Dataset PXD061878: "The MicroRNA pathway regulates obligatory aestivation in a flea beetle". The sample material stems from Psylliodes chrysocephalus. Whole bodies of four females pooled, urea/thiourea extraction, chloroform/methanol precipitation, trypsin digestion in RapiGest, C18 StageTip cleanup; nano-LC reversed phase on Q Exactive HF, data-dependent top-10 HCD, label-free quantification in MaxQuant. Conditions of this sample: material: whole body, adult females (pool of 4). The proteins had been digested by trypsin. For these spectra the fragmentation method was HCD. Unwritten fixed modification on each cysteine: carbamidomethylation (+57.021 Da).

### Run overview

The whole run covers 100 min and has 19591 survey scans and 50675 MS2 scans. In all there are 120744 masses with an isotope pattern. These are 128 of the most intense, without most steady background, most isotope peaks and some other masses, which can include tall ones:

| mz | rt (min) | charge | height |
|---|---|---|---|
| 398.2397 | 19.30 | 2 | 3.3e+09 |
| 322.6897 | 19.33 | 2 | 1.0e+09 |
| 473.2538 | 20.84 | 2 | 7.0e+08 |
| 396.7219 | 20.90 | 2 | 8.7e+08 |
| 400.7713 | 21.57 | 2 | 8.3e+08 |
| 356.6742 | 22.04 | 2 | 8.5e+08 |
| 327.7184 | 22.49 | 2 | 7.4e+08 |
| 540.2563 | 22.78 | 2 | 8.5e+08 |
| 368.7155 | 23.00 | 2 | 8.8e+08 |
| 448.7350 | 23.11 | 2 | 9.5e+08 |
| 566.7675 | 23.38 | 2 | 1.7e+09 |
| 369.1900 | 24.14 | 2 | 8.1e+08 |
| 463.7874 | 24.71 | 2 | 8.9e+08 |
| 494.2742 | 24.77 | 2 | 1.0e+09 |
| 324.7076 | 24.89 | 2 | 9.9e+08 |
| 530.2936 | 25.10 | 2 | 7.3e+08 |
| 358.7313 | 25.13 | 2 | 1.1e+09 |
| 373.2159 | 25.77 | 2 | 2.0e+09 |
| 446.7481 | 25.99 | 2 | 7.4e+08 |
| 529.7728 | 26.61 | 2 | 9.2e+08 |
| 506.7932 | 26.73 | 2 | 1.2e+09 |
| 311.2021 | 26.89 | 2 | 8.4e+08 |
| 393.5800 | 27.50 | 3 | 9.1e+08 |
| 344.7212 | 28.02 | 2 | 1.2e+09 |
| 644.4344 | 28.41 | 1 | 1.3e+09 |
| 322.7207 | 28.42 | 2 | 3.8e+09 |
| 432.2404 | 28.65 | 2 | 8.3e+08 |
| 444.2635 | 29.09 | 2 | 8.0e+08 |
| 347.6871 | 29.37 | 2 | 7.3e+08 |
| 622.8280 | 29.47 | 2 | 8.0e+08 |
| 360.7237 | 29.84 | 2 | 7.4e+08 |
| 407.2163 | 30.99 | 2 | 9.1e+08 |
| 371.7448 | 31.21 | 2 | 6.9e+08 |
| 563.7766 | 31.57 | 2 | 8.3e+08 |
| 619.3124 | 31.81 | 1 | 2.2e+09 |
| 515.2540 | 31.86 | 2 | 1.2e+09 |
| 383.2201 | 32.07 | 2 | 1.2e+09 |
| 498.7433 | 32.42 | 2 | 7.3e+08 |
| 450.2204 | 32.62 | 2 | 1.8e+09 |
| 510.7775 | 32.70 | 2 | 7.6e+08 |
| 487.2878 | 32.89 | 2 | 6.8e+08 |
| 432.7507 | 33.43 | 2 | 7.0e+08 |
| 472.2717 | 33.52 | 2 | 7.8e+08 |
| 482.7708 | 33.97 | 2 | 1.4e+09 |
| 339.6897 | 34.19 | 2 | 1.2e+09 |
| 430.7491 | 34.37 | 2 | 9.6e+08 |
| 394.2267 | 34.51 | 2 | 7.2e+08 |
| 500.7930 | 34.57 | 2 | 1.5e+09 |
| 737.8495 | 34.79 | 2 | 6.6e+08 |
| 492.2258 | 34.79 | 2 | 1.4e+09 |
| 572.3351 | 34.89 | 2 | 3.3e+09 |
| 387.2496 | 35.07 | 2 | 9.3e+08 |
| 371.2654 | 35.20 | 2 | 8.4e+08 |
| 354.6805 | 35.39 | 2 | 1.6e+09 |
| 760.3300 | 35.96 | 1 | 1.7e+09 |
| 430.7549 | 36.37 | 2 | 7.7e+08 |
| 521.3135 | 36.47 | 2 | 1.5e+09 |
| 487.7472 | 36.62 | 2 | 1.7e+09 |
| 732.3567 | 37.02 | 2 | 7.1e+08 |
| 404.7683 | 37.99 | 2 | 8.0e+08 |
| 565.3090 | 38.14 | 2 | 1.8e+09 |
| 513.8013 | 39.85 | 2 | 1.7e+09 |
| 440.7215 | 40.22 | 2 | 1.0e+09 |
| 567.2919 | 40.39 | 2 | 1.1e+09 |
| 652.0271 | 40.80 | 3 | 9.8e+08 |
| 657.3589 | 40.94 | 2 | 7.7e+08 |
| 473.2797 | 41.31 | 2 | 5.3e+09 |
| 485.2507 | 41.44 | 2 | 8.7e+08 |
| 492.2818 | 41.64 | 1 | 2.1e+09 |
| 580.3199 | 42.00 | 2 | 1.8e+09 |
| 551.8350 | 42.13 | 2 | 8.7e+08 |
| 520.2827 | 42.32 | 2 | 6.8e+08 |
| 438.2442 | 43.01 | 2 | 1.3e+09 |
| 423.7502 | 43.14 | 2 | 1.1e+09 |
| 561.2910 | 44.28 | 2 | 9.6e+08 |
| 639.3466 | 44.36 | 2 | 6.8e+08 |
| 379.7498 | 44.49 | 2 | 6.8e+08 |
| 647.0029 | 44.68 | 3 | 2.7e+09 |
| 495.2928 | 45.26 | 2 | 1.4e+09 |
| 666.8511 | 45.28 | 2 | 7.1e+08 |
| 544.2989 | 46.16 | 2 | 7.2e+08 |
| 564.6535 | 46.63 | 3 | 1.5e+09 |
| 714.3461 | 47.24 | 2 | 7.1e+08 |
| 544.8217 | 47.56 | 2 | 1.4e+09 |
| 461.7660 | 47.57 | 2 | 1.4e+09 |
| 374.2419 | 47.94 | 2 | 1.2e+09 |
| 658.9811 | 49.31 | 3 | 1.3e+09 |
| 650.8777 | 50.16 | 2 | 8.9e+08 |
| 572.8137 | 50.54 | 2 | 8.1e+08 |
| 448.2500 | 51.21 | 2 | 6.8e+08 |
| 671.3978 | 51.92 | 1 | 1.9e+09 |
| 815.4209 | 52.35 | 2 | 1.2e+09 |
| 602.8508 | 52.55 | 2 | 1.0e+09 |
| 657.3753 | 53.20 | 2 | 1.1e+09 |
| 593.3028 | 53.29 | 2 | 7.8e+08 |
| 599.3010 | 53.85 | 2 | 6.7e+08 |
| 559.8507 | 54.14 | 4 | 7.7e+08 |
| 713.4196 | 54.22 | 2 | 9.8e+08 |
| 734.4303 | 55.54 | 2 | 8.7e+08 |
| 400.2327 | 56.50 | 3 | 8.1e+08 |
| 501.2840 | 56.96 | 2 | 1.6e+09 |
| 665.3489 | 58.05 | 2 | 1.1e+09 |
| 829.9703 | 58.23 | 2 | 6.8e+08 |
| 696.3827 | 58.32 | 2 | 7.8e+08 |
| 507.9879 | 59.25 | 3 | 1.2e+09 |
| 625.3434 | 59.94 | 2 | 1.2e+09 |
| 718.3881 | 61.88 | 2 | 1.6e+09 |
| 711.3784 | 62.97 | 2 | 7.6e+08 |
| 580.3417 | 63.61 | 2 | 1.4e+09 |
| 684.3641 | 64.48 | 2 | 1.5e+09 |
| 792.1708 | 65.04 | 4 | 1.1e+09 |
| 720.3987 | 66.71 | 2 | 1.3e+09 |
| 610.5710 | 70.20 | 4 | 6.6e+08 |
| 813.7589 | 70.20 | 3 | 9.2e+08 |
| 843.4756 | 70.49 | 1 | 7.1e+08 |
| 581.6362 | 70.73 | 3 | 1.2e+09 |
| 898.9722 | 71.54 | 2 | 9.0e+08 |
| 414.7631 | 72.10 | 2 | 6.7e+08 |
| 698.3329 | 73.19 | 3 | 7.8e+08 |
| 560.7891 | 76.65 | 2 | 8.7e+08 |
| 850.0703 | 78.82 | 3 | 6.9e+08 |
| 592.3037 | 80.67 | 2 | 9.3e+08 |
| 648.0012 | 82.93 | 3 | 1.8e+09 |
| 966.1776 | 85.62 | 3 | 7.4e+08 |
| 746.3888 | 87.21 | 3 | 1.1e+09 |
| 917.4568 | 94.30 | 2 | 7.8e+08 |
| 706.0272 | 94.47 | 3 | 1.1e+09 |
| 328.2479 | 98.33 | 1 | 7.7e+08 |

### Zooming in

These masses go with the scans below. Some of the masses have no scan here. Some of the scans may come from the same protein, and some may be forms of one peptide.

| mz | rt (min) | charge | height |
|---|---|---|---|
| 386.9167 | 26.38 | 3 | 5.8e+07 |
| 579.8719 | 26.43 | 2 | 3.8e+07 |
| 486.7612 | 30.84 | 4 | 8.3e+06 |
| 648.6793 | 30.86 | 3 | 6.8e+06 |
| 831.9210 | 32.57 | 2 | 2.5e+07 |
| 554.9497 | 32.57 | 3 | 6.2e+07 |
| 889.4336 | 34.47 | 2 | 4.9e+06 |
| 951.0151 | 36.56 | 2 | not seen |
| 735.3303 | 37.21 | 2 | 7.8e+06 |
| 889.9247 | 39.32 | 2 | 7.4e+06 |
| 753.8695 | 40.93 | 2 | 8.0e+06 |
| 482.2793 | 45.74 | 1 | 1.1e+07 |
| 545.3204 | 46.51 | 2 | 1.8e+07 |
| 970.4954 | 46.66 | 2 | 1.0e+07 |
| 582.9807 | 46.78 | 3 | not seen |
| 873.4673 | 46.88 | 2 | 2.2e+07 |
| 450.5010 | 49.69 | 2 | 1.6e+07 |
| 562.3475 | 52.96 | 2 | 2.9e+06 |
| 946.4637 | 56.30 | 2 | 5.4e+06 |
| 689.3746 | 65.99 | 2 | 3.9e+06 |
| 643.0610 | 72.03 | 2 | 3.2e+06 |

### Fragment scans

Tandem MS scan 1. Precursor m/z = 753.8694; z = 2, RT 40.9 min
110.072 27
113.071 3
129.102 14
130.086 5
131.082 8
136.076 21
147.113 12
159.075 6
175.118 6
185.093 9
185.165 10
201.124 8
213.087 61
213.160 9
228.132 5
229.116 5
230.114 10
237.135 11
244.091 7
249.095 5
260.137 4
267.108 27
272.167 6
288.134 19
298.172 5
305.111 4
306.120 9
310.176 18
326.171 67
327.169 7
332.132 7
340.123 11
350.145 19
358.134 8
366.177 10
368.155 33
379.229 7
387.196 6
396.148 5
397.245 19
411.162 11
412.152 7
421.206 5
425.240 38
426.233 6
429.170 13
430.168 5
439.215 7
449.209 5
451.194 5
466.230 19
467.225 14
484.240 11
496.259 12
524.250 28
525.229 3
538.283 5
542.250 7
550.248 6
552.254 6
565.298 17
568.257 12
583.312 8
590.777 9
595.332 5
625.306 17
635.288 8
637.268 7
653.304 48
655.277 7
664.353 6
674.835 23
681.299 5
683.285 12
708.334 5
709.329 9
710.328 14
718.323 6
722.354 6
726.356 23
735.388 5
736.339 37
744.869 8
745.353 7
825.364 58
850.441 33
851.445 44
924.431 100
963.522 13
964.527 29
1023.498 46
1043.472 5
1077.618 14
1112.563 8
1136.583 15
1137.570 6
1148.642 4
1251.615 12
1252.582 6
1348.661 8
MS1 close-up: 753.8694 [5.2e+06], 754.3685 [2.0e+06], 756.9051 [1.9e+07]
Peak identities: y1-H2O 129.102, y1-NH3 130.086, a2 131.082, imm Y 136.076, y1 147.113, b2 159.075, a3 228.132, y2 310.176, PDL internal 326.171, y3-H2O 421.206, PDLV internal 425.240, y3 439.215, b5-H2O 466.230, b5 484.240, y4-H2O 550.248, b6-H2O 565.298, y4 568.257, b6 583.312, y12++ 674.835, y5 683.285, precursor-H2O++ 744.869, precursor-NH3++ 745.353, y7 825.364, y8 924.431, y9 1023.498, y10 1136.583, y11 1251.615, y12 1348.661
Hits:
* GTPDLVVAADEEYK, probability 99%

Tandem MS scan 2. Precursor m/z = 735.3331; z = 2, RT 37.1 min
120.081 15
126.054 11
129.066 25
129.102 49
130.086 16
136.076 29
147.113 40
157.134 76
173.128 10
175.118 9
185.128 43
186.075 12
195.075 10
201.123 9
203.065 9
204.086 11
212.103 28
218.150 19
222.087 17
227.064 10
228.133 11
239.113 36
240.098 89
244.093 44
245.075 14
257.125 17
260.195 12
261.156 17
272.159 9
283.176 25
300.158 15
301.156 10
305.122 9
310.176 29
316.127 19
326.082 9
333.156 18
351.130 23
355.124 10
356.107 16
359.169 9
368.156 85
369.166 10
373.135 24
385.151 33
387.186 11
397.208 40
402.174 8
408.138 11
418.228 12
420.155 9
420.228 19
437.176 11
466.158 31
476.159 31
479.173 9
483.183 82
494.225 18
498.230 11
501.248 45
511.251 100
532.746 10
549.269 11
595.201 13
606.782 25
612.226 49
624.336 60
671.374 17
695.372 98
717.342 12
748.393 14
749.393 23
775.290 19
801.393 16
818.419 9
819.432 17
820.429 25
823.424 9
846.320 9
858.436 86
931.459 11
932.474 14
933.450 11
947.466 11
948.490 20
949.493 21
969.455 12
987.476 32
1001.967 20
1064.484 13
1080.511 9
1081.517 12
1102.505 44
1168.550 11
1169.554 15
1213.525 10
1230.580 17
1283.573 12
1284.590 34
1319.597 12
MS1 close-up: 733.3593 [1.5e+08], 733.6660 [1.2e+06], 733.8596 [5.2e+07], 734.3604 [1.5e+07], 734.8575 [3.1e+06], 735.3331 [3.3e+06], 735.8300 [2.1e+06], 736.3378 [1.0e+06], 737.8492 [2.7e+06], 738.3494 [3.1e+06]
Peak identities: y1-H2O 129.102, y1-NH3 130.086, imm Y 136.076, y1 147.113, AI-CO internal 157.134, AI internal 185.128, a2 212.103, b2-H2O 222.087, DE-H2O internal 227.064, IN internal 228.133, b2 240.098, QD internal 244.093, DE internal 245.075, QQ internal 257.125, y2 310.176, b3-NH3 351.130, QDE-H2O internal 355.124, b3 368.156, QDE internal 373.135, y3 397.208, DEY internal 408.138, b4-NH3 466.158, b4 483.183, y4-NH3 494.225, y4 511.251, b5-NH3 595.201, y10-H2O++ 606.782, b5 612.226, y5 624.336, y6 695.372, b6 775.290, b7 846.320, y7 858.436, y8 987.476, y9 1102.505
Hits:
* [Gln->pyro-Glu]-QQQDEYAINSYK, probability 99%

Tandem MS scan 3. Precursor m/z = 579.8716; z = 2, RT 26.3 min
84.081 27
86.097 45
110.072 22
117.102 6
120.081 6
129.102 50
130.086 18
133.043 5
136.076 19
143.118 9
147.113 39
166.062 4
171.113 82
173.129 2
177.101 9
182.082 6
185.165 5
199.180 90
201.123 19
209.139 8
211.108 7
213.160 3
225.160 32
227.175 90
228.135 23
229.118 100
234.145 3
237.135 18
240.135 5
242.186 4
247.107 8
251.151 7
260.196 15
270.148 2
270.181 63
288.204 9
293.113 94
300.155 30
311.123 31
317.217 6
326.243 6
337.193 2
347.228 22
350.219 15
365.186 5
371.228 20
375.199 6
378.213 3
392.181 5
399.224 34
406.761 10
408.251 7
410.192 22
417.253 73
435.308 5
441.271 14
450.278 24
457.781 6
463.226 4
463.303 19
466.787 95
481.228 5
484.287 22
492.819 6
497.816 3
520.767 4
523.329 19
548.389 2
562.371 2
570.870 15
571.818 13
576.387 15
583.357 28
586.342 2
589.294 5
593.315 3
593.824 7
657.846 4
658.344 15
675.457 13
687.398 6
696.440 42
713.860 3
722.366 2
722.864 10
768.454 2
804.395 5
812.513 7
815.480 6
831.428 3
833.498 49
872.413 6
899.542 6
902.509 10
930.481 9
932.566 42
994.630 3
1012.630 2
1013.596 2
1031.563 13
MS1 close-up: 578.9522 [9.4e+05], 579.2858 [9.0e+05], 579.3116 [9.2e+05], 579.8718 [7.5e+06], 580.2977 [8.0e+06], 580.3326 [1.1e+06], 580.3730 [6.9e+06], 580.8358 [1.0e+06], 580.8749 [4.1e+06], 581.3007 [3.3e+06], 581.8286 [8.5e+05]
Peak identities: imm K-NH3 84.081, imm L/I 86.097, imm H 110.072, y1-H2O 129.102, y1-NH3 130.086, y1 147.113, SL-CO internal 173.129, IV-CO internal 185.165, a2 199.180, SL internal 201.123, VH-CO internal 209.139, IV internal 213.160, b2 227.175, VH internal 237.135, y2-H2O 242.186, HL internal 251.151, y2 260.196, b3 326.243, y3 347.228, IVH internal 350.219, b7++ 406.761, y7-H2O++ 408.251, y7++ 417.253, a4 435.308, b8-H2O++ 441.271, b8++ 450.278, y8-H2O++ 457.781, b4 463.303, y8++ 466.787, y4 484.287, b9-H2O++ 497.816, y9++ 523.329, a5 548.389, precursor-H2O++ 570.870, b5 576.387, y5 583.357, b6 675.457, y6 696.440, b7 812.513, y7-H2O 815.480, y7 833.498, b8 899.542, y8 932.566, b9 1012.630
Hits:
* LIVHLVHSLK, probability 99%

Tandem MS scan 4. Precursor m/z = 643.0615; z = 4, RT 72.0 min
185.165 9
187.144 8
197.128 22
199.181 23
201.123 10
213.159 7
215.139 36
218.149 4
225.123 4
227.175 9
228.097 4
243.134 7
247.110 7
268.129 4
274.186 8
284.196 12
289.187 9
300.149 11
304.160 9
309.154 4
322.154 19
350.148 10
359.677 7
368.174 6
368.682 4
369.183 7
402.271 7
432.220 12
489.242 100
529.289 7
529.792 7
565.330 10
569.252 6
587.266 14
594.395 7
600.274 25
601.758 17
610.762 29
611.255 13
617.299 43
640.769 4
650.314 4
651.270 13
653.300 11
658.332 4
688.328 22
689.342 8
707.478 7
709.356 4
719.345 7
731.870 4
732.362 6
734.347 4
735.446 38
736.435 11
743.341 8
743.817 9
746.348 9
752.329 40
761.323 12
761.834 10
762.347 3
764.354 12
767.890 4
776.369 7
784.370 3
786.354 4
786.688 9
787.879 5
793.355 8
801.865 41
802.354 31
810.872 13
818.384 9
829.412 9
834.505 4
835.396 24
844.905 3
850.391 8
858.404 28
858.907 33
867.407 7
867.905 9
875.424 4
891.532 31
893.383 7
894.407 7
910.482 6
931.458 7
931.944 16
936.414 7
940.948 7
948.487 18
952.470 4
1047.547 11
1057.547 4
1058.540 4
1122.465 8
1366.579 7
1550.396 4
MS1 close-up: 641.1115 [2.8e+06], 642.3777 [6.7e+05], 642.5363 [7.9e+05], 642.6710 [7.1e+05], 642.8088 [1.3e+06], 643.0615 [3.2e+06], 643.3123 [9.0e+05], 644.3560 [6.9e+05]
Peak identities: VI-CO internal 185.165, LS internal 201.123, VI internal 213.159, a2 215.139, b2-H2O 225.123, b2 243.134, y5-H2O++ 300.149, y2 304.160, y5++ 309.154, MHV internal 368.174, y3 432.220, y4 489.242, y5-NH3 600.274, y5 617.299, b6-H2O 651.270, y11++ 658.332, y6 688.328, b13-H2O++ 752.329, b13++ 761.323, b7-H2O 764.354, b14-H2O++ 801.865, b14-NH3++ 802.354, b14++ 810.872, y7-NH3 818.384, y14++ 829.412, y7 835.396, b15-H2O++ 858.404, b15-NH3++ 858.907, b15++ 867.407, b15++ isotope 867.905, b8-H2O 893.383, y8-NH3 931.458, b16-H2O++ 931.944, b16++ 940.948, y8 948.487, y9 1047.547, b10-H2O 1122.465, b12-H2O 1366.579
Hits:
* ELSDHSIENDIMHVIFAQGQER as its M+1 isotope, probability 99%

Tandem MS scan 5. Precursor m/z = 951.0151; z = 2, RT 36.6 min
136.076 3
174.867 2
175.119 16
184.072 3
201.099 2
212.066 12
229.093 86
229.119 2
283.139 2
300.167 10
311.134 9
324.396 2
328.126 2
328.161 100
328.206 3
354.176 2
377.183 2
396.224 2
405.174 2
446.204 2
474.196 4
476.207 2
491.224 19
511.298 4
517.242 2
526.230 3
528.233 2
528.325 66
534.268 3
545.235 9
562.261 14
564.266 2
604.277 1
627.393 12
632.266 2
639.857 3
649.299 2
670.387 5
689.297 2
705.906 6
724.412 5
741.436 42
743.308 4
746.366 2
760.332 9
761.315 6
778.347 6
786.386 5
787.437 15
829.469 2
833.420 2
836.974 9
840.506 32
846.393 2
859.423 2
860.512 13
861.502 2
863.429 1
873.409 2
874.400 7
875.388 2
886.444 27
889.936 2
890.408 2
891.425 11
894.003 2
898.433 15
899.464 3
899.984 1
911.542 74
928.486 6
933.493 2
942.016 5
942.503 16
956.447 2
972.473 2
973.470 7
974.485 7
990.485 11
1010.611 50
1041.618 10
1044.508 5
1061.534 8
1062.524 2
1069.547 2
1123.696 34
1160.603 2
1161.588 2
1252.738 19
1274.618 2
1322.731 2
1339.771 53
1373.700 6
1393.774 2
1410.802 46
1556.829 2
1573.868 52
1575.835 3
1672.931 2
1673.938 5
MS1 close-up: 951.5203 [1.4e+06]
Peak identities: imm Y 136.076, y1 175.119, a2 201.099, b2-NH3 212.066, b2 229.093, a3 300.167, b3-NH3 311.134, b3 328.161, NVY internal 377.183, b4-NH3 474.196, b4 491.224, y4-NH3 511.298, y4 528.325, a5 534.268, b5-NH3 545.235, b5 562.261, y5 627.393, b6-NH3 632.266, b6 649.299, y12++ 670.387, y13++ 705.906, y6-NH3 724.412, y6 741.436, b7-H2O 760.332, b7-NH3 761.315, y14++ 787.437, y15++ 836.974, y7 840.506, a8 863.429, b8-H2O 873.409, b8-NH3 874.400, b8 891.425, y16++ 894.003, y8 911.542, precursor-H2O++ 942.016, precursor-NH3++ 942.503, b9-H2O 972.473, b9-NH3 973.470, b9 990.485, y9 1010.611, b10-NH3 1044.508, b10 1061.534, y10 1123.696, b11 1160.603, y11 1252.738, y12-NH3 1322.731, y12 1339.771, b13 1373.700, y13-NH3 1393.774, y13 1410.802, y14-NH3 1556.829, y14 1573.868, y15 1672.931, y15 isotope 1673.938
Hits:
* NNVYASELVAVNVPQKR, probability 99%

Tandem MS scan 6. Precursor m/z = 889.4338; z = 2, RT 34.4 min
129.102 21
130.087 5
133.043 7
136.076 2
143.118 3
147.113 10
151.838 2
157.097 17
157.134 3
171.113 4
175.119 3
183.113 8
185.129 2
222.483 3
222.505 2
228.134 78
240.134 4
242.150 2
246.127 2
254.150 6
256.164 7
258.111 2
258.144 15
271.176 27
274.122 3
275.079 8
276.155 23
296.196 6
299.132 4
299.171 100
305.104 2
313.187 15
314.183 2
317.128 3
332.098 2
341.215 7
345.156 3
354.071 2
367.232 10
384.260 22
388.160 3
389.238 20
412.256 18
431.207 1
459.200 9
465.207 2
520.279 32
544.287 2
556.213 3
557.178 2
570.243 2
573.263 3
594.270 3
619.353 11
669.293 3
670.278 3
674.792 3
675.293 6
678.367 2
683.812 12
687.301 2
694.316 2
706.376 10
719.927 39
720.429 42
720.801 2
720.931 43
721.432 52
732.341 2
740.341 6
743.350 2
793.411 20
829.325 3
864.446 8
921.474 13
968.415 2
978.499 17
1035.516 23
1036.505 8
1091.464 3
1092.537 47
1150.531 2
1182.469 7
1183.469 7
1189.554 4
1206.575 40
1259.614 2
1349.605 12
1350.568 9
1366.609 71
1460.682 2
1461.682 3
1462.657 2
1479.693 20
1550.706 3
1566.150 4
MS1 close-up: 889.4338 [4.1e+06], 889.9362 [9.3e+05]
Peak identities: a2 129.102, y1-NH3 130.087, imm C(cam) 133.043, VA-CO internal 143.118, y1 147.113, b2 157.097, AI-CO internal 157.134, VA internal 171.113, AI internal 185.129, b3 228.134, VAA internal 242.150, IC-CO internal 246.127, AAI internal 256.164, y2-H2O 258.144, a4 271.176, IC internal 274.122, CN internal 275.079, y2 276.155, b4 299.171, AIC internal 345.156, a5 384.260, y3 389.238, b5 412.256, AICN internal 459.200, y4 520.279, y5 619.353, b7-NH3 669.293, y14-H2O++ 674.792, y14-NH3++ 675.293, y14++ 683.812, y6 706.376, y15++ 740.341, b8 743.350, y7 793.411, y8 864.446, y9 921.474, b12-NH3 968.415, y10 978.499, y11 1035.516, y12 1092.537, y13-NH3 1189.554, y13 1206.575, y14 1366.609, y15-H2O 1461.682, y15-NH3 1462.657, y15 1479.693, y16 1550.706
Hits:
* GVAAICNGGGGASSVMIEK, probability 99%

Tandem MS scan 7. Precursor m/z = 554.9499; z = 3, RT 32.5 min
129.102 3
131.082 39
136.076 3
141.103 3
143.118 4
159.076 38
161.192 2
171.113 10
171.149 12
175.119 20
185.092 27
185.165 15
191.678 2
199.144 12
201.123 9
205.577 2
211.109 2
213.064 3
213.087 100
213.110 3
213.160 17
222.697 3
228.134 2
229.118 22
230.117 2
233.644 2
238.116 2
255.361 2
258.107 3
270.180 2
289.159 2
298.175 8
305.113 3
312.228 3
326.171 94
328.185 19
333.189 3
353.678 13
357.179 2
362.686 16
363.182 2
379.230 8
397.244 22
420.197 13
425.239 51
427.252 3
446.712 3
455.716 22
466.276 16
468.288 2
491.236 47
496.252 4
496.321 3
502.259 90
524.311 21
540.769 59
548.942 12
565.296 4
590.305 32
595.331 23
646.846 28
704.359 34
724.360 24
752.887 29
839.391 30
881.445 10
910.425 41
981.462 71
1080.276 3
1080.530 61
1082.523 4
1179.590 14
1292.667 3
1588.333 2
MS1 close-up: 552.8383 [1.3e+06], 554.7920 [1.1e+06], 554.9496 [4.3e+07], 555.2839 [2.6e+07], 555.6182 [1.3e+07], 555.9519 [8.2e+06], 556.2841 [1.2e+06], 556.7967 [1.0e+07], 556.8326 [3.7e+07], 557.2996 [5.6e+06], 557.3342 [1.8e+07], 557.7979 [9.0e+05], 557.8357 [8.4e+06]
Relative to scan 1, this peptide measures about 156.10 Da heavier. Recurring here: scan 1's b2. Moved by the same mass: scan 1's y2 to 466.276 (y3 here), y4 to 724.360 (y5 here), y5 to 839.391 (y6 here), y7 to 981.462 (y8 here), y8 to 1080.530 (y9 here).
Peak identities: a2 131.082, imm Y 136.076, VA-CO internal 143.118, b2 159.076, VA internal 171.113, VV-CO internal 171.149, y1 175.119, PD-CO internal 185.092, LV-CO internal 185.165, VV internal 199.144, DL-CO internal 201.123, PD internal 213.087, LV internal 213.160, a3 228.134, DL internal 229.118, y3++ 233.644, b3-H2O 238.116, AAD internal 258.107, VVA internal 270.180, y4-H2O++ 289.159, LVV internal 312.228, PDL internal 326.171, DLV internal 328.185, y5-H2O++ 353.678, VAAD internal 357.179, y5++ 362.686, y6++ 420.197, PDLV internal 425.239, DLVV internal 427.252, y7-H2O++ 446.712, y7++ 455.716, y3 466.276, y8++ 491.236, y13+++ 502.259, PDLVV internal 524.311, y9++ 540.769, precursor-H2O+++ 548.942, b6-H2O 565.296, y10++ 590.305, y11++ 646.846, y12++ 704.359, y5 724.360, y13++ 752.887, y6 839.391, y7 910.425, y8 981.462, y9 1080.530, y10 1179.590
Hits:
* GTPDLVVAADEEYKR, probability 99%

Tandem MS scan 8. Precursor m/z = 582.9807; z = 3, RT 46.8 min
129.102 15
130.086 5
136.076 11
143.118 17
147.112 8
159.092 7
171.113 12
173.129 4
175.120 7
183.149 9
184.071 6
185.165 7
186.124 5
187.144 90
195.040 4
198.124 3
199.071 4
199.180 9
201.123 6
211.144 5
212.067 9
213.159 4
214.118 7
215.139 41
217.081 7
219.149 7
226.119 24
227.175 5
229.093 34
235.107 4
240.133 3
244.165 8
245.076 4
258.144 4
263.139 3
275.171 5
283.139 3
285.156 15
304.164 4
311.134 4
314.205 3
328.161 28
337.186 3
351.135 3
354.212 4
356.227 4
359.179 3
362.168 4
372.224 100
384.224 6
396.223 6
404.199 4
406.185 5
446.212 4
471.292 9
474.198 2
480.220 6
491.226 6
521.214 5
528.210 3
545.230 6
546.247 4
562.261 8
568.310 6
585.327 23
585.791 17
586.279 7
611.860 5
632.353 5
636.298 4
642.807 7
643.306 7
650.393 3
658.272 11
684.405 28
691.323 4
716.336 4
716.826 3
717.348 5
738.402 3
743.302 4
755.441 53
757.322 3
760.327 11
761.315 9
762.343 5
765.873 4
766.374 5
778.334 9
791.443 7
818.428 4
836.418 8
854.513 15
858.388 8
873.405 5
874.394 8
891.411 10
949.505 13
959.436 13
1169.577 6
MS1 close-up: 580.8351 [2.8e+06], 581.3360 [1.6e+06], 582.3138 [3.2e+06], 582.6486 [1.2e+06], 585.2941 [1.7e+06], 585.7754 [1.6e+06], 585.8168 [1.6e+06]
Peak identities: y1-H2O 129.102, y1-NH3 130.086, imm Y 136.076, VA-CO internal 143.118, y1 147.112, VA internal 171.113, LV-CO internal 185.165, NV-CO internal 186.124, PQ-CO internal 198.124, SE-H2O internal 199.071, b2-NH3 212.067, LV internal 213.159, NV internal 214.118, SE internal 217.081, PQ internal 226.119, b2 229.093, YA internal 235.107, y2-NH3 258.144, VY internal 263.139, y2 275.171, AVN internal 285.156, b3-NH3 311.134, b3 328.161, y3-H2O 354.212, y3 372.224, VAVN internal 384.224, y4 471.292, b4-NH3 474.198, b4 491.226, b5-NH3 545.230, b5 562.261, y5-NH3 568.310, y6 684.405, y7 755.441, b7-H2O 760.327, b7-NH3 761.315, b7 778.334, y8 854.513, b8-H2O 873.405, b8-NH3 874.394, b8 891.411
Hits:
* NNVYASELVAVNVPQK as its M+2 isotope, probability 99%

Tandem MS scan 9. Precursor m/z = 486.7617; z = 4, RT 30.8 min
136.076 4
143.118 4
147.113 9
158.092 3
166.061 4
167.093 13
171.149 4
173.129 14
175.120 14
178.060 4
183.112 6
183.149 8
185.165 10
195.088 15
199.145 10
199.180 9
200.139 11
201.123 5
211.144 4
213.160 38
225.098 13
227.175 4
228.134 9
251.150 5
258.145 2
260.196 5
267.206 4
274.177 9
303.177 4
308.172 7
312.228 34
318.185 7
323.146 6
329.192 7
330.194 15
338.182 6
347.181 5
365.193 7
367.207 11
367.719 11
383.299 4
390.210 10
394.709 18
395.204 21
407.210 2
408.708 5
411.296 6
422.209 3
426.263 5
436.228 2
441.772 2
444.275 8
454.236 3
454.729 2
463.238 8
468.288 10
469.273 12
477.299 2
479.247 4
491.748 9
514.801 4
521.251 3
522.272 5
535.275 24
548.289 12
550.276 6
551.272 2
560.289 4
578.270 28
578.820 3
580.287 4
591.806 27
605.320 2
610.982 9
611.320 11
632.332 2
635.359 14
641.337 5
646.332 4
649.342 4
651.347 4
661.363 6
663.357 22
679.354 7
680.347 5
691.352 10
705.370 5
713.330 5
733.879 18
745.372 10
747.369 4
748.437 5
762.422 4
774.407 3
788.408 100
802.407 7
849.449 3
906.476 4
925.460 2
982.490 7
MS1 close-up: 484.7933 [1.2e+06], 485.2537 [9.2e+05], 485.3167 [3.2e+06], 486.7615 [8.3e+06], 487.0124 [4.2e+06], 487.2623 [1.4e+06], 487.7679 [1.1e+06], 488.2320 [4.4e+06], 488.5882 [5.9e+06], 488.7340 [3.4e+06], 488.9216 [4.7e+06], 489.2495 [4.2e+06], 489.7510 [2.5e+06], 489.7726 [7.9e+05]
Peak identities: y1-NH3 158.092, HG-CO internal 167.093, SL-CO internal 173.129, y1 175.120, SL-H2O internal 183.112, PI-CO internal 183.149, HG internal 195.088, a2 200.139, SL internal 201.123, PI internal 211.144, b2 228.134, IH internal 251.150, AVS internal 258.145, y3 303.177, IHG internal 308.172, HGGA internal 323.146, NIH internal 365.193, y4 390.210, y8++ 394.709, SLGH internal 395.204, y9-H2O++ 454.236, y9-NH3++ 454.729, y9++ 463.238, y10++ 491.748, y5 521.251, y17+++ 535.275, y11++ 548.289, y6 578.270, b12++ 578.820, y12++ 591.806, y19+++ 610.982, y19+++ isotope 611.320, y13-H2O++ 632.332, a7 635.359, y13++ 641.337, b7-NH3 646.332, b7 663.357, y7 691.352, y15++ 705.370, y16++ 733.879, b8 762.422, y8 788.408, y17++ 802.407, b9 849.449, y9 925.460, y10 982.490
Hits:
* INIHGGAVSLGHPIGMSGAR, probability 99%

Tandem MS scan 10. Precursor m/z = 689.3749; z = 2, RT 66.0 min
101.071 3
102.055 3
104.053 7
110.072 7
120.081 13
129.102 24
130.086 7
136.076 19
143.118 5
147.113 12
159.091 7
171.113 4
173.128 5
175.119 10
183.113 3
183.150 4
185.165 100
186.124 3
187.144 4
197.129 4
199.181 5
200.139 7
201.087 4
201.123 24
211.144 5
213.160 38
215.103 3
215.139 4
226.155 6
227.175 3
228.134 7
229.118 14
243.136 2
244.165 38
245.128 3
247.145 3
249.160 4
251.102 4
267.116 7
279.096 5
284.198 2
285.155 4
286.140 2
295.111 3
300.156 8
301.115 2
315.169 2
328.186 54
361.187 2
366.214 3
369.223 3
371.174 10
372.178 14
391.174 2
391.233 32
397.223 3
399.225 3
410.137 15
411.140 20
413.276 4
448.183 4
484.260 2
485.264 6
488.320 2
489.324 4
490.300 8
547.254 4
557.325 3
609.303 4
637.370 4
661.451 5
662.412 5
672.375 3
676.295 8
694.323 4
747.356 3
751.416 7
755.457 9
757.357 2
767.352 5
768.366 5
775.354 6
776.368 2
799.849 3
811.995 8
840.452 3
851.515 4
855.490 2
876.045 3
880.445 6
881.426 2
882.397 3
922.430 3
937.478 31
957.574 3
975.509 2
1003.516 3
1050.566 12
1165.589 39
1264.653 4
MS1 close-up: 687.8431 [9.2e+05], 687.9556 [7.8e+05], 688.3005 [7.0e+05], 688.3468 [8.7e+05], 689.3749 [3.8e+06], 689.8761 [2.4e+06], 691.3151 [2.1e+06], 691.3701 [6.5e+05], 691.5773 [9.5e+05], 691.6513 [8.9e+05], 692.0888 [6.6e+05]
Peak identities: imm E 102.055, imm F 120.081, y1-H2O 129.102, y1-NH3 130.086, LG-CO internal 143.118, y1 147.113, LG internal 171.113, a2 185.165, DL-CO internal 201.123, b2 213.160, VD internal 215.103, y2-H2O 226.155, DL internal 229.118, y2 244.165, FP internal 245.128, FV internal 247.145, DLG internal 286.140, LGE internal 300.156, GEN internal 301.115, b3 328.186, NFV internal 361.187, y3 391.233, GENF internal 448.183, y4 490.300, y5 637.370, y6 751.416, y8 937.478, y9 1050.566, y10 1165.589, y11 1264.653
Hits:
* LVDLGENFVFPK, probability 99%

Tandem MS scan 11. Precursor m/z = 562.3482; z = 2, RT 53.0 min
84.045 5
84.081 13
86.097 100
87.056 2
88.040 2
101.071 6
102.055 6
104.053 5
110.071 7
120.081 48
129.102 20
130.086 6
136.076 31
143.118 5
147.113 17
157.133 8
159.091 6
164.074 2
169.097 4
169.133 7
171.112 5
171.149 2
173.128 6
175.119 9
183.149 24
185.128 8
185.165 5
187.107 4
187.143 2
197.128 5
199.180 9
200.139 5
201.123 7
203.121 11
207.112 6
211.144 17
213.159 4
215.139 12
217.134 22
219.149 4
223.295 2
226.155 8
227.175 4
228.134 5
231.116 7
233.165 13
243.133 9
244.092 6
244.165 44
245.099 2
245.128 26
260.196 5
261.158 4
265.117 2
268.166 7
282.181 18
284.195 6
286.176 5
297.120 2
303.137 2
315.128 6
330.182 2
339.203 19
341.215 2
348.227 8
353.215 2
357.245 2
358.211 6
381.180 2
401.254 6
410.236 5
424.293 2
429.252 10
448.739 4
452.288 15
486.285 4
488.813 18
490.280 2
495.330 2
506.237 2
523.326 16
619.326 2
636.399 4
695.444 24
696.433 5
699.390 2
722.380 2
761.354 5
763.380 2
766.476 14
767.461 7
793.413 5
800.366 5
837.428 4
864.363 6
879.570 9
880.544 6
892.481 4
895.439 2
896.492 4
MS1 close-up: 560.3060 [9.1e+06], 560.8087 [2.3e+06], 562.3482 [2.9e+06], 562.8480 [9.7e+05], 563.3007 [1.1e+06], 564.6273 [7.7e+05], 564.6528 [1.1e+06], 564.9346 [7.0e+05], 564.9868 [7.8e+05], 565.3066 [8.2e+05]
Peak identities: imm K-NH3 84.081, imm L/I 86.097, imm F 120.081, y1-H2O 129.102, y1-NH3 130.086, AV-CO internal 143.118, y1 147.113, IA-CO internal 157.133, AP internal 169.097, AV internal 171.112, PI-CO internal 183.149, IA internal 185.128, PI internal 211.144, a2 217.134, y2-H2O 226.155, y2 244.165, b2 245.128, PAV internal 268.166, PIA internal 282.181, VAI internal 284.195, APAV internal 339.203, y7++ 348.227, IAPA internal 353.215, y3 357.245, b3 358.211, a4 401.254, b4 429.252, PAVAI internal 452.288, y10++ 488.813, y7 695.444, y8 766.476, y9 879.570, b9 880.544
Hits:
* FPIAPAVAIPK, probability 99%

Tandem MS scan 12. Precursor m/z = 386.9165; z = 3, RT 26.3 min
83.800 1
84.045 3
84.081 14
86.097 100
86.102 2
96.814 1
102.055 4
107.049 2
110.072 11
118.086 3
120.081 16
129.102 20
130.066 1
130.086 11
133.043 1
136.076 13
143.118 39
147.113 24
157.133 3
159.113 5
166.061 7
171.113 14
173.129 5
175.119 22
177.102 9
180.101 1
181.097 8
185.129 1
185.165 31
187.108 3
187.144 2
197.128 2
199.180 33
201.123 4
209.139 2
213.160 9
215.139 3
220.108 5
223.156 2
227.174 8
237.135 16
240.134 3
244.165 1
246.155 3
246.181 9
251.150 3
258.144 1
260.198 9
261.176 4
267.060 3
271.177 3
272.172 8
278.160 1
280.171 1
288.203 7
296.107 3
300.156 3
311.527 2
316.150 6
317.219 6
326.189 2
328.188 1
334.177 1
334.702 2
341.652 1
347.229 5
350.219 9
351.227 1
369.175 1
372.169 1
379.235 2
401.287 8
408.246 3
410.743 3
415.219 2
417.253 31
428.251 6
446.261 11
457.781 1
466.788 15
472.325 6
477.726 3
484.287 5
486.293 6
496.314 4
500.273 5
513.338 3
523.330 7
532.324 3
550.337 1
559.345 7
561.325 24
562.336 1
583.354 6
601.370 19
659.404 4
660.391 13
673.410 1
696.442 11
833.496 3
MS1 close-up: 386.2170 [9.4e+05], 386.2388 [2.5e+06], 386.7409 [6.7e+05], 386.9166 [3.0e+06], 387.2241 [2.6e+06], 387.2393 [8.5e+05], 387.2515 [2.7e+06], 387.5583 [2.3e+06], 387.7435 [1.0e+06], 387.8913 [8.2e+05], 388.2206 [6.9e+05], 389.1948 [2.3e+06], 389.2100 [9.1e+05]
Same neutral mass as scan 3, in a different charge state and at about the same time. The peaks in common include scan 3's y3, y4, y5, y6, y7, y7++, y8++ and y9++.
Peak identities: imm K-NH3 84.081, imm L/I 86.097, imm H 110.072, y1-H2O 129.102, y1-NH3 130.086, y1 147.113, a2 199.180, b2 227.174, y2 260.198, y8+++ 311.527, y3 347.229, IVH internal 350.219, y7-H2O++ 408.246, y7++ 417.253, y8-H2O++ 457.781, y8++ 466.788, y4 484.287, y9++ 523.330, y5 583.354, y6 696.442, y7 833.496
Hits:
* LIVHLVHSLK, probability 99%
Probable second peptide in the scan: KEELTLEGIK (3+), giving b2 258.144, y3 317.219, y4 446.261, b4 500.273, y5 559.345, y6 660.391

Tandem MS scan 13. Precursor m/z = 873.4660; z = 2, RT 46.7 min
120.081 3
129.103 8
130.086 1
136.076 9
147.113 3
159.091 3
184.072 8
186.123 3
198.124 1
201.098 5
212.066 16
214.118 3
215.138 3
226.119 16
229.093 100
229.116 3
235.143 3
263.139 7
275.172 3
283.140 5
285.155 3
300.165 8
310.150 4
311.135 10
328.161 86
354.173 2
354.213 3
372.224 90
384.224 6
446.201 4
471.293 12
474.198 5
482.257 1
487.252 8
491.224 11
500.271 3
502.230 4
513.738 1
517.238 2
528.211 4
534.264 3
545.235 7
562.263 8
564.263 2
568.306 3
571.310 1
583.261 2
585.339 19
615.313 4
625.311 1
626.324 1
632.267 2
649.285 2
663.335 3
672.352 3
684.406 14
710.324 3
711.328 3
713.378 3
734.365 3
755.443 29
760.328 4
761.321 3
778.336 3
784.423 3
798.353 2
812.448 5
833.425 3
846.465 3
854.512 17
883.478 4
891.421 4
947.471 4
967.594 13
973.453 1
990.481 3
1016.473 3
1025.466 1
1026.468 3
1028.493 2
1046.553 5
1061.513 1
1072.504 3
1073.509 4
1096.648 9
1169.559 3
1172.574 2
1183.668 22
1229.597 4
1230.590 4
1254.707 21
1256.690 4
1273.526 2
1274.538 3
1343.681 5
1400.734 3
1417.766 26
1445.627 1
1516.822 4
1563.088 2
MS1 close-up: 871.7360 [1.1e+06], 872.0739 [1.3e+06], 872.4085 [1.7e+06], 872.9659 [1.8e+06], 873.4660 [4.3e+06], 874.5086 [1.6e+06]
Peak identities: y1-H2O 129.103, y1-NH3 130.086, imm Y 136.076, y1 147.113, NV-CO internal 186.123, PQ-CO internal 198.124, a2 201.098, b2-NH3 212.066, NV internal 214.118, PQ internal 226.119, b2 229.093, VY-CO internal 235.143, VY internal 263.139, y2 275.172, AVN internal 285.155, a3 300.165, b3-H2O 310.150, b3-NH3 311.135, b3 328.161, y3-H2O 354.213, y3 372.224, VAVN internal 384.224, y4 471.293, b4-NH3 474.198, b4 491.224, a5 534.264, b5-NH3 545.235, b5 562.263, y5-NH3 568.306, y5 585.339, b6-NH3 632.267, y6 684.406, y7 755.443, b7-H2O 760.328, b7 778.336, y8 854.512, b8 891.421, y9 967.594, b9-NH3 973.453, b9 990.481, y10 1096.648, y11 1183.668, y12 1254.707, y13-NH3 1400.734, y13 1417.766, y14 1516.822
Hits:
* NNVYASELVAVNVPQK as its M+1 isotope, probability 99%

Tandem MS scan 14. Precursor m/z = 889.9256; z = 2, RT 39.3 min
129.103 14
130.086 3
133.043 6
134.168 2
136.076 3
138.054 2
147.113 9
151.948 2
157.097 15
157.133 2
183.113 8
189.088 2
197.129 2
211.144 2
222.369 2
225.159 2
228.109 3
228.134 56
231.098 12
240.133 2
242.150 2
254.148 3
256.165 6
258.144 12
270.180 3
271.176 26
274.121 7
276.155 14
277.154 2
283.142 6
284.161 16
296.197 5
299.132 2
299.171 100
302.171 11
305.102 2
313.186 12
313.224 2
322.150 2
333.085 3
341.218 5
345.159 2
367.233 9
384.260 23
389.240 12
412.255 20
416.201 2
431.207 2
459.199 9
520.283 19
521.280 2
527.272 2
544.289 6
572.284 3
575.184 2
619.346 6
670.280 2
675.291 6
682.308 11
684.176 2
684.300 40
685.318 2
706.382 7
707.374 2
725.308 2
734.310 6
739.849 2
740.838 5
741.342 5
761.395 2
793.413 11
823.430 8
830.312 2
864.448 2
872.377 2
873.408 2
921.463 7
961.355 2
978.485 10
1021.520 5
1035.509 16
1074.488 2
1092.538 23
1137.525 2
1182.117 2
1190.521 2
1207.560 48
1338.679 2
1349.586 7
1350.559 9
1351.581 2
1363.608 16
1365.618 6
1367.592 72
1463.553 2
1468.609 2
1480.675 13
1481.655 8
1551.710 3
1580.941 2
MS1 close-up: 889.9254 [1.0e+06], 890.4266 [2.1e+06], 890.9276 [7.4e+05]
Compared with scan 6, the neutral mass is about 0.98 Da heavier. The peaks in common include that scan's y5, y6, y7, y8, y9, y10, y11 and y12. Shifted by that mass, divided by the ion's charge: scan 6's y13 to 1207.560, y14 to 1367.592, y14++ to 684.300, y15 to 1480.675, y15++ to 740.838.
Peak identities: a2 129.103, y1-NH3 130.086, imm C(cam) 133.043, y1 147.113, b2 157.097, b3 228.134, VAA internal 242.150, AAI internal 256.165, y2-H2O 258.144, a4 271.176, IC internal 274.121, y2 276.155, b4 299.171, CN[Deamidated]G internal 333.085, AIC internal 345.159, a5 384.260, y3 389.240, b5 412.255, y4 520.283, a6 544.289, b6 572.284, y5 619.346, b7-NH3 670.280, y14-H2O++ 675.291, y14++ 684.300, y6 706.382, y15++ 740.838, y15++ isotope 741.342, y7 793.413, y8 864.448, y9 921.463, y10 978.485, y11 1035.509, y12 1092.538, y13 1207.560, y14-H2O 1349.586, y14-NH3 1350.559, y14 1367.592, y15 1480.675, y16 1551.710
Hits:
* GVAAICN[Deamidated]GGGGASSVMIEK, probability 99%

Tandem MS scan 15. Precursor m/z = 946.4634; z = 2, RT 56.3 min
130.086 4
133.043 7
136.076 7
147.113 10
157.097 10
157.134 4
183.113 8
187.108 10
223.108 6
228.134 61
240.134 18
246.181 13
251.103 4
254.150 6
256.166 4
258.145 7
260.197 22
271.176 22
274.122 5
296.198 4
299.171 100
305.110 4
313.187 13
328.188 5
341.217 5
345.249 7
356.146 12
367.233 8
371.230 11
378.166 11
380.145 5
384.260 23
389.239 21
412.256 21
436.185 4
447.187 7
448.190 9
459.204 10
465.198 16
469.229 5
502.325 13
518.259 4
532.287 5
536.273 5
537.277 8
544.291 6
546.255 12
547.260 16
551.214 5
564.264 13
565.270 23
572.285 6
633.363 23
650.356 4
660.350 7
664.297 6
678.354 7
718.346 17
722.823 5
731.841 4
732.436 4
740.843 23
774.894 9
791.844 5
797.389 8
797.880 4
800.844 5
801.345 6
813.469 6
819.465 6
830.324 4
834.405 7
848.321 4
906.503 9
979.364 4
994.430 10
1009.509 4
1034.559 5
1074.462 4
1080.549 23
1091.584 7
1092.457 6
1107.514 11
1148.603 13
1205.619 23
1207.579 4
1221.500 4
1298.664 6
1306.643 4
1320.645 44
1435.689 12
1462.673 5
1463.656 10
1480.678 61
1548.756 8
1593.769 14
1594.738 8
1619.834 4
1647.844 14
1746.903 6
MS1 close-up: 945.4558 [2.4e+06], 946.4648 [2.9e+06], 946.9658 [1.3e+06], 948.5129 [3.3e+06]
Against scan 14, the neutral mass is about 113.08 Da heavier. Shared peaks include scan 14's b2, b3, b4, b5 and b6. Moved by the same mass: scan 14's y1 to 260.197 (y2 here), y2 to 389.239 (y3 here), y3 to 502.325 (y4 here), y4 to 633.363 (y5 here), y5 to 732.436 (y6 here).
Peak identities: imm C(cam) 133.043, b2 157.097, SV internal 187.108, b3 228.134, EK-H2O internal 240.134, AAI internal 256.166, EK internal 258.145, y2 260.197, a4 271.176, IC internal 274.122, b4 299.171, y3-H2O 371.230, a5 384.260, y3 389.239, b5 412.256, y4 502.325, a6 544.291, b6 572.285, y5 633.363, y15-H2O++ 731.841, y6 732.436, y15++ 740.843, y16++ 797.389, b9 801.345, y7 819.465, y8 906.503, y10 1034.559, y11 1091.584, y12 1148.603, y13 1205.619, y14 1320.645, y15-H2O 1462.673, y15-NH3 1463.656, y15 1480.678, y16 1593.769
Hits:
* GVAAICN[Deamidated]GGGGASSVMIEKL, probability 99%

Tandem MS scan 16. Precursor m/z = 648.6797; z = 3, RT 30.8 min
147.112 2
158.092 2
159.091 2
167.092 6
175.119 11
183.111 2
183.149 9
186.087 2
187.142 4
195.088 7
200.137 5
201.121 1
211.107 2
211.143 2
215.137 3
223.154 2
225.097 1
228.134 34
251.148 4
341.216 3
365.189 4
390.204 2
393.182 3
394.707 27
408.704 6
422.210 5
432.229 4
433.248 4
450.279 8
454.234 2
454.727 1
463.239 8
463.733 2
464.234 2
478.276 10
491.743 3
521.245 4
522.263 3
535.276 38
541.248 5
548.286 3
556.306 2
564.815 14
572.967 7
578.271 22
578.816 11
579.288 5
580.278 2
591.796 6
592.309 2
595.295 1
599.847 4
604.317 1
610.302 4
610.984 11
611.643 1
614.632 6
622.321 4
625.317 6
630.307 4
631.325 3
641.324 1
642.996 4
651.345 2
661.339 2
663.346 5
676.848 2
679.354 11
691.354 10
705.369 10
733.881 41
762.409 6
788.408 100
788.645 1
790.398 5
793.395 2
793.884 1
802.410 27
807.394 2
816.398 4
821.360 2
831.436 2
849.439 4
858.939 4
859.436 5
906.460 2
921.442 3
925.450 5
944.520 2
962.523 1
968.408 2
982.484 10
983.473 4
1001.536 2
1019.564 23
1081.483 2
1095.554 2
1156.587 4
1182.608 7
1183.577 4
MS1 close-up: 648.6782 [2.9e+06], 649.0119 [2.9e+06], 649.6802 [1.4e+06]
Same neutral mass as scan 9, in a different charge state and at about the same time. The peaks in common include scan 9's y10++, y11++, y12++, y15++, y16++, y17++, y17+++ and y19+++.
Peak identities: y1-NH3 158.092, HG-CO internal 167.092, y1 175.119, SL-H2O internal 183.111, PI-CO internal 183.149, GGA internal 186.087, HG internal 195.088, a2 200.137, SL internal 201.121, b2-NH3 211.107, PI internal 211.143, IH-CO internal 223.154, b2 228.134, IH internal 251.148, b3 341.216, NIH internal 365.189, y4 390.204, y8++ 394.707, NIHG internal 422.210, a4 450.279, y9-H2O++ 454.234, y9-NH3++ 454.727, y9++ 463.239, b4 478.276, y10++ 491.743, y5 521.245, y17+++ 535.276, y11++ 548.286, y18+++ 572.967, y6 578.271, b12++ 578.816, y12++ 591.796, b6 592.309, y19+++ 610.984, precursor-NH3+++ 642.996, b7 663.346, y14++ 676.848, y7 691.354, y15++ 705.369, y16++ 733.881, y8 788.408, y17-H2O++ 793.395, y17-NH3++ 793.884, y17++ 802.410, b9-H2O 831.436, y18++ 858.939, y18++ isotope 859.436, y9 925.450, b10-H2O 944.520, b10 962.523, y10 982.484, b11-H2O 1001.536, b11 1019.564, y11 1095.554, y12 1182.608
Hits:
* INIHGGAVSLGHPIGMSGAR, probability 99%

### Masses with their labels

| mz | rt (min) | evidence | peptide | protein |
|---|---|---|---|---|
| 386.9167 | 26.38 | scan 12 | LIVHLVHSLK | acetyl-CoA C-acetyltransferase (A0A9P0CYT3) |
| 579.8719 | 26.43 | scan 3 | LIVHLVHSLK | acetyl-CoA C-acetyltransferase (A0A9P0CYT3) |
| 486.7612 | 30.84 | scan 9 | INIHGGAVSLGHPIGMSGAR | acetyl-CoA C-acetyltransferase (A0A9P0CYT3) |
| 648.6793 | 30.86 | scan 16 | INIHGGAVSLGHPIGMSGAR | acetyl-CoA C-acetyltransferase (A0A9P0CYT3) |
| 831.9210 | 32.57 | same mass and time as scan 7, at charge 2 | GTPDLVVAADEEYKR | acetyl-CoA C-acetyltransferase (A0A9P0CYT3) |
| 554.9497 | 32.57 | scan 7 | GTPDLVVAADEEYKR | acetyl-CoA C-acetyltransferase (A0A9P0CYT3) |
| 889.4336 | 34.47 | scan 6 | GVAAICNGGGGASSVMIEK | acetyl-CoA C-acetyltransferase (A0A9P0CYT3) |
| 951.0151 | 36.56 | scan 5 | NNVYASELVAVNVPQKR | acetyl-CoA C-acetyltransferase (A0A9P0CYT3) |
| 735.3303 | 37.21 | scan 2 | [Gln->pyro-Glu]-QQQDEYAINSYK | acetyl-CoA C-acetyltransferase (A0A9P0CYT3) |
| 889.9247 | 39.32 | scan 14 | GVAAICN[Deamidated]GGGGASSVMIEK | acetyl-CoA C-acetyltransferase (A0A9P0CYT3) |
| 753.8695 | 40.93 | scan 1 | GTPDLVVAADEEYK | acetyl-CoA C-acetyltransferase (A0A9P0CYT3) |
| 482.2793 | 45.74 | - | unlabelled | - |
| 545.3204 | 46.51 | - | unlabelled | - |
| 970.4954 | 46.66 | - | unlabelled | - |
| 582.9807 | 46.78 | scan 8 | NNVYASELVAVNVPQK as its M+2 isotope | acetyl-CoA C-acetyltransferase (A0A9P0CYT3) |
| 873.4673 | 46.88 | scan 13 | NNVYASELVAVNVPQK as its M+1 isotope | acetyl-CoA C-acetyltransferase (A0A9P0CYT3) |
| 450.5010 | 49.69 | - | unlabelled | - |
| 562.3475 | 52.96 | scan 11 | FPIAPAVAIPK | acetyl-CoA C-acetyltransferase (A0A9P0CYT3) |
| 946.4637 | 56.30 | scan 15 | GVAAICN[Deamidated]GGGGASSVMIEKL | acetyl-CoA C-acetyltransferase (A0A9P0CYT3) |
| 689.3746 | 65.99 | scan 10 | LVDLGENFVFPK | Cell surface glycoprotein 1 (A0A9P0D6J1) |
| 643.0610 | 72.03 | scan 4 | ELSDHSIENDIMHVIFAQGQER as its M+1 isotope | Cell surface glycoprotein 1 (A0A9P0D6J1) |

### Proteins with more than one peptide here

- Scans 1, 2, 3, 5, 6, 7, 8, 9, 11, 12, 13, 14, 15 and 16: 10 peptides of acetyl-CoA C-acetyltransferase (PSYICH_LOCUS9328, A0A9P0CYT3). These scans cover residues 191-202, 210-241, 308-318, 357-386 and 391-410 of its 410 residues.
- Scans 4 and 10: 2 peptides of Cell surface glycoprotein 1 (PSYICH_LOCUS10863, A0A9P0D6J1). These scans cover residues 659-680 and 937-948 of its 1257 residues.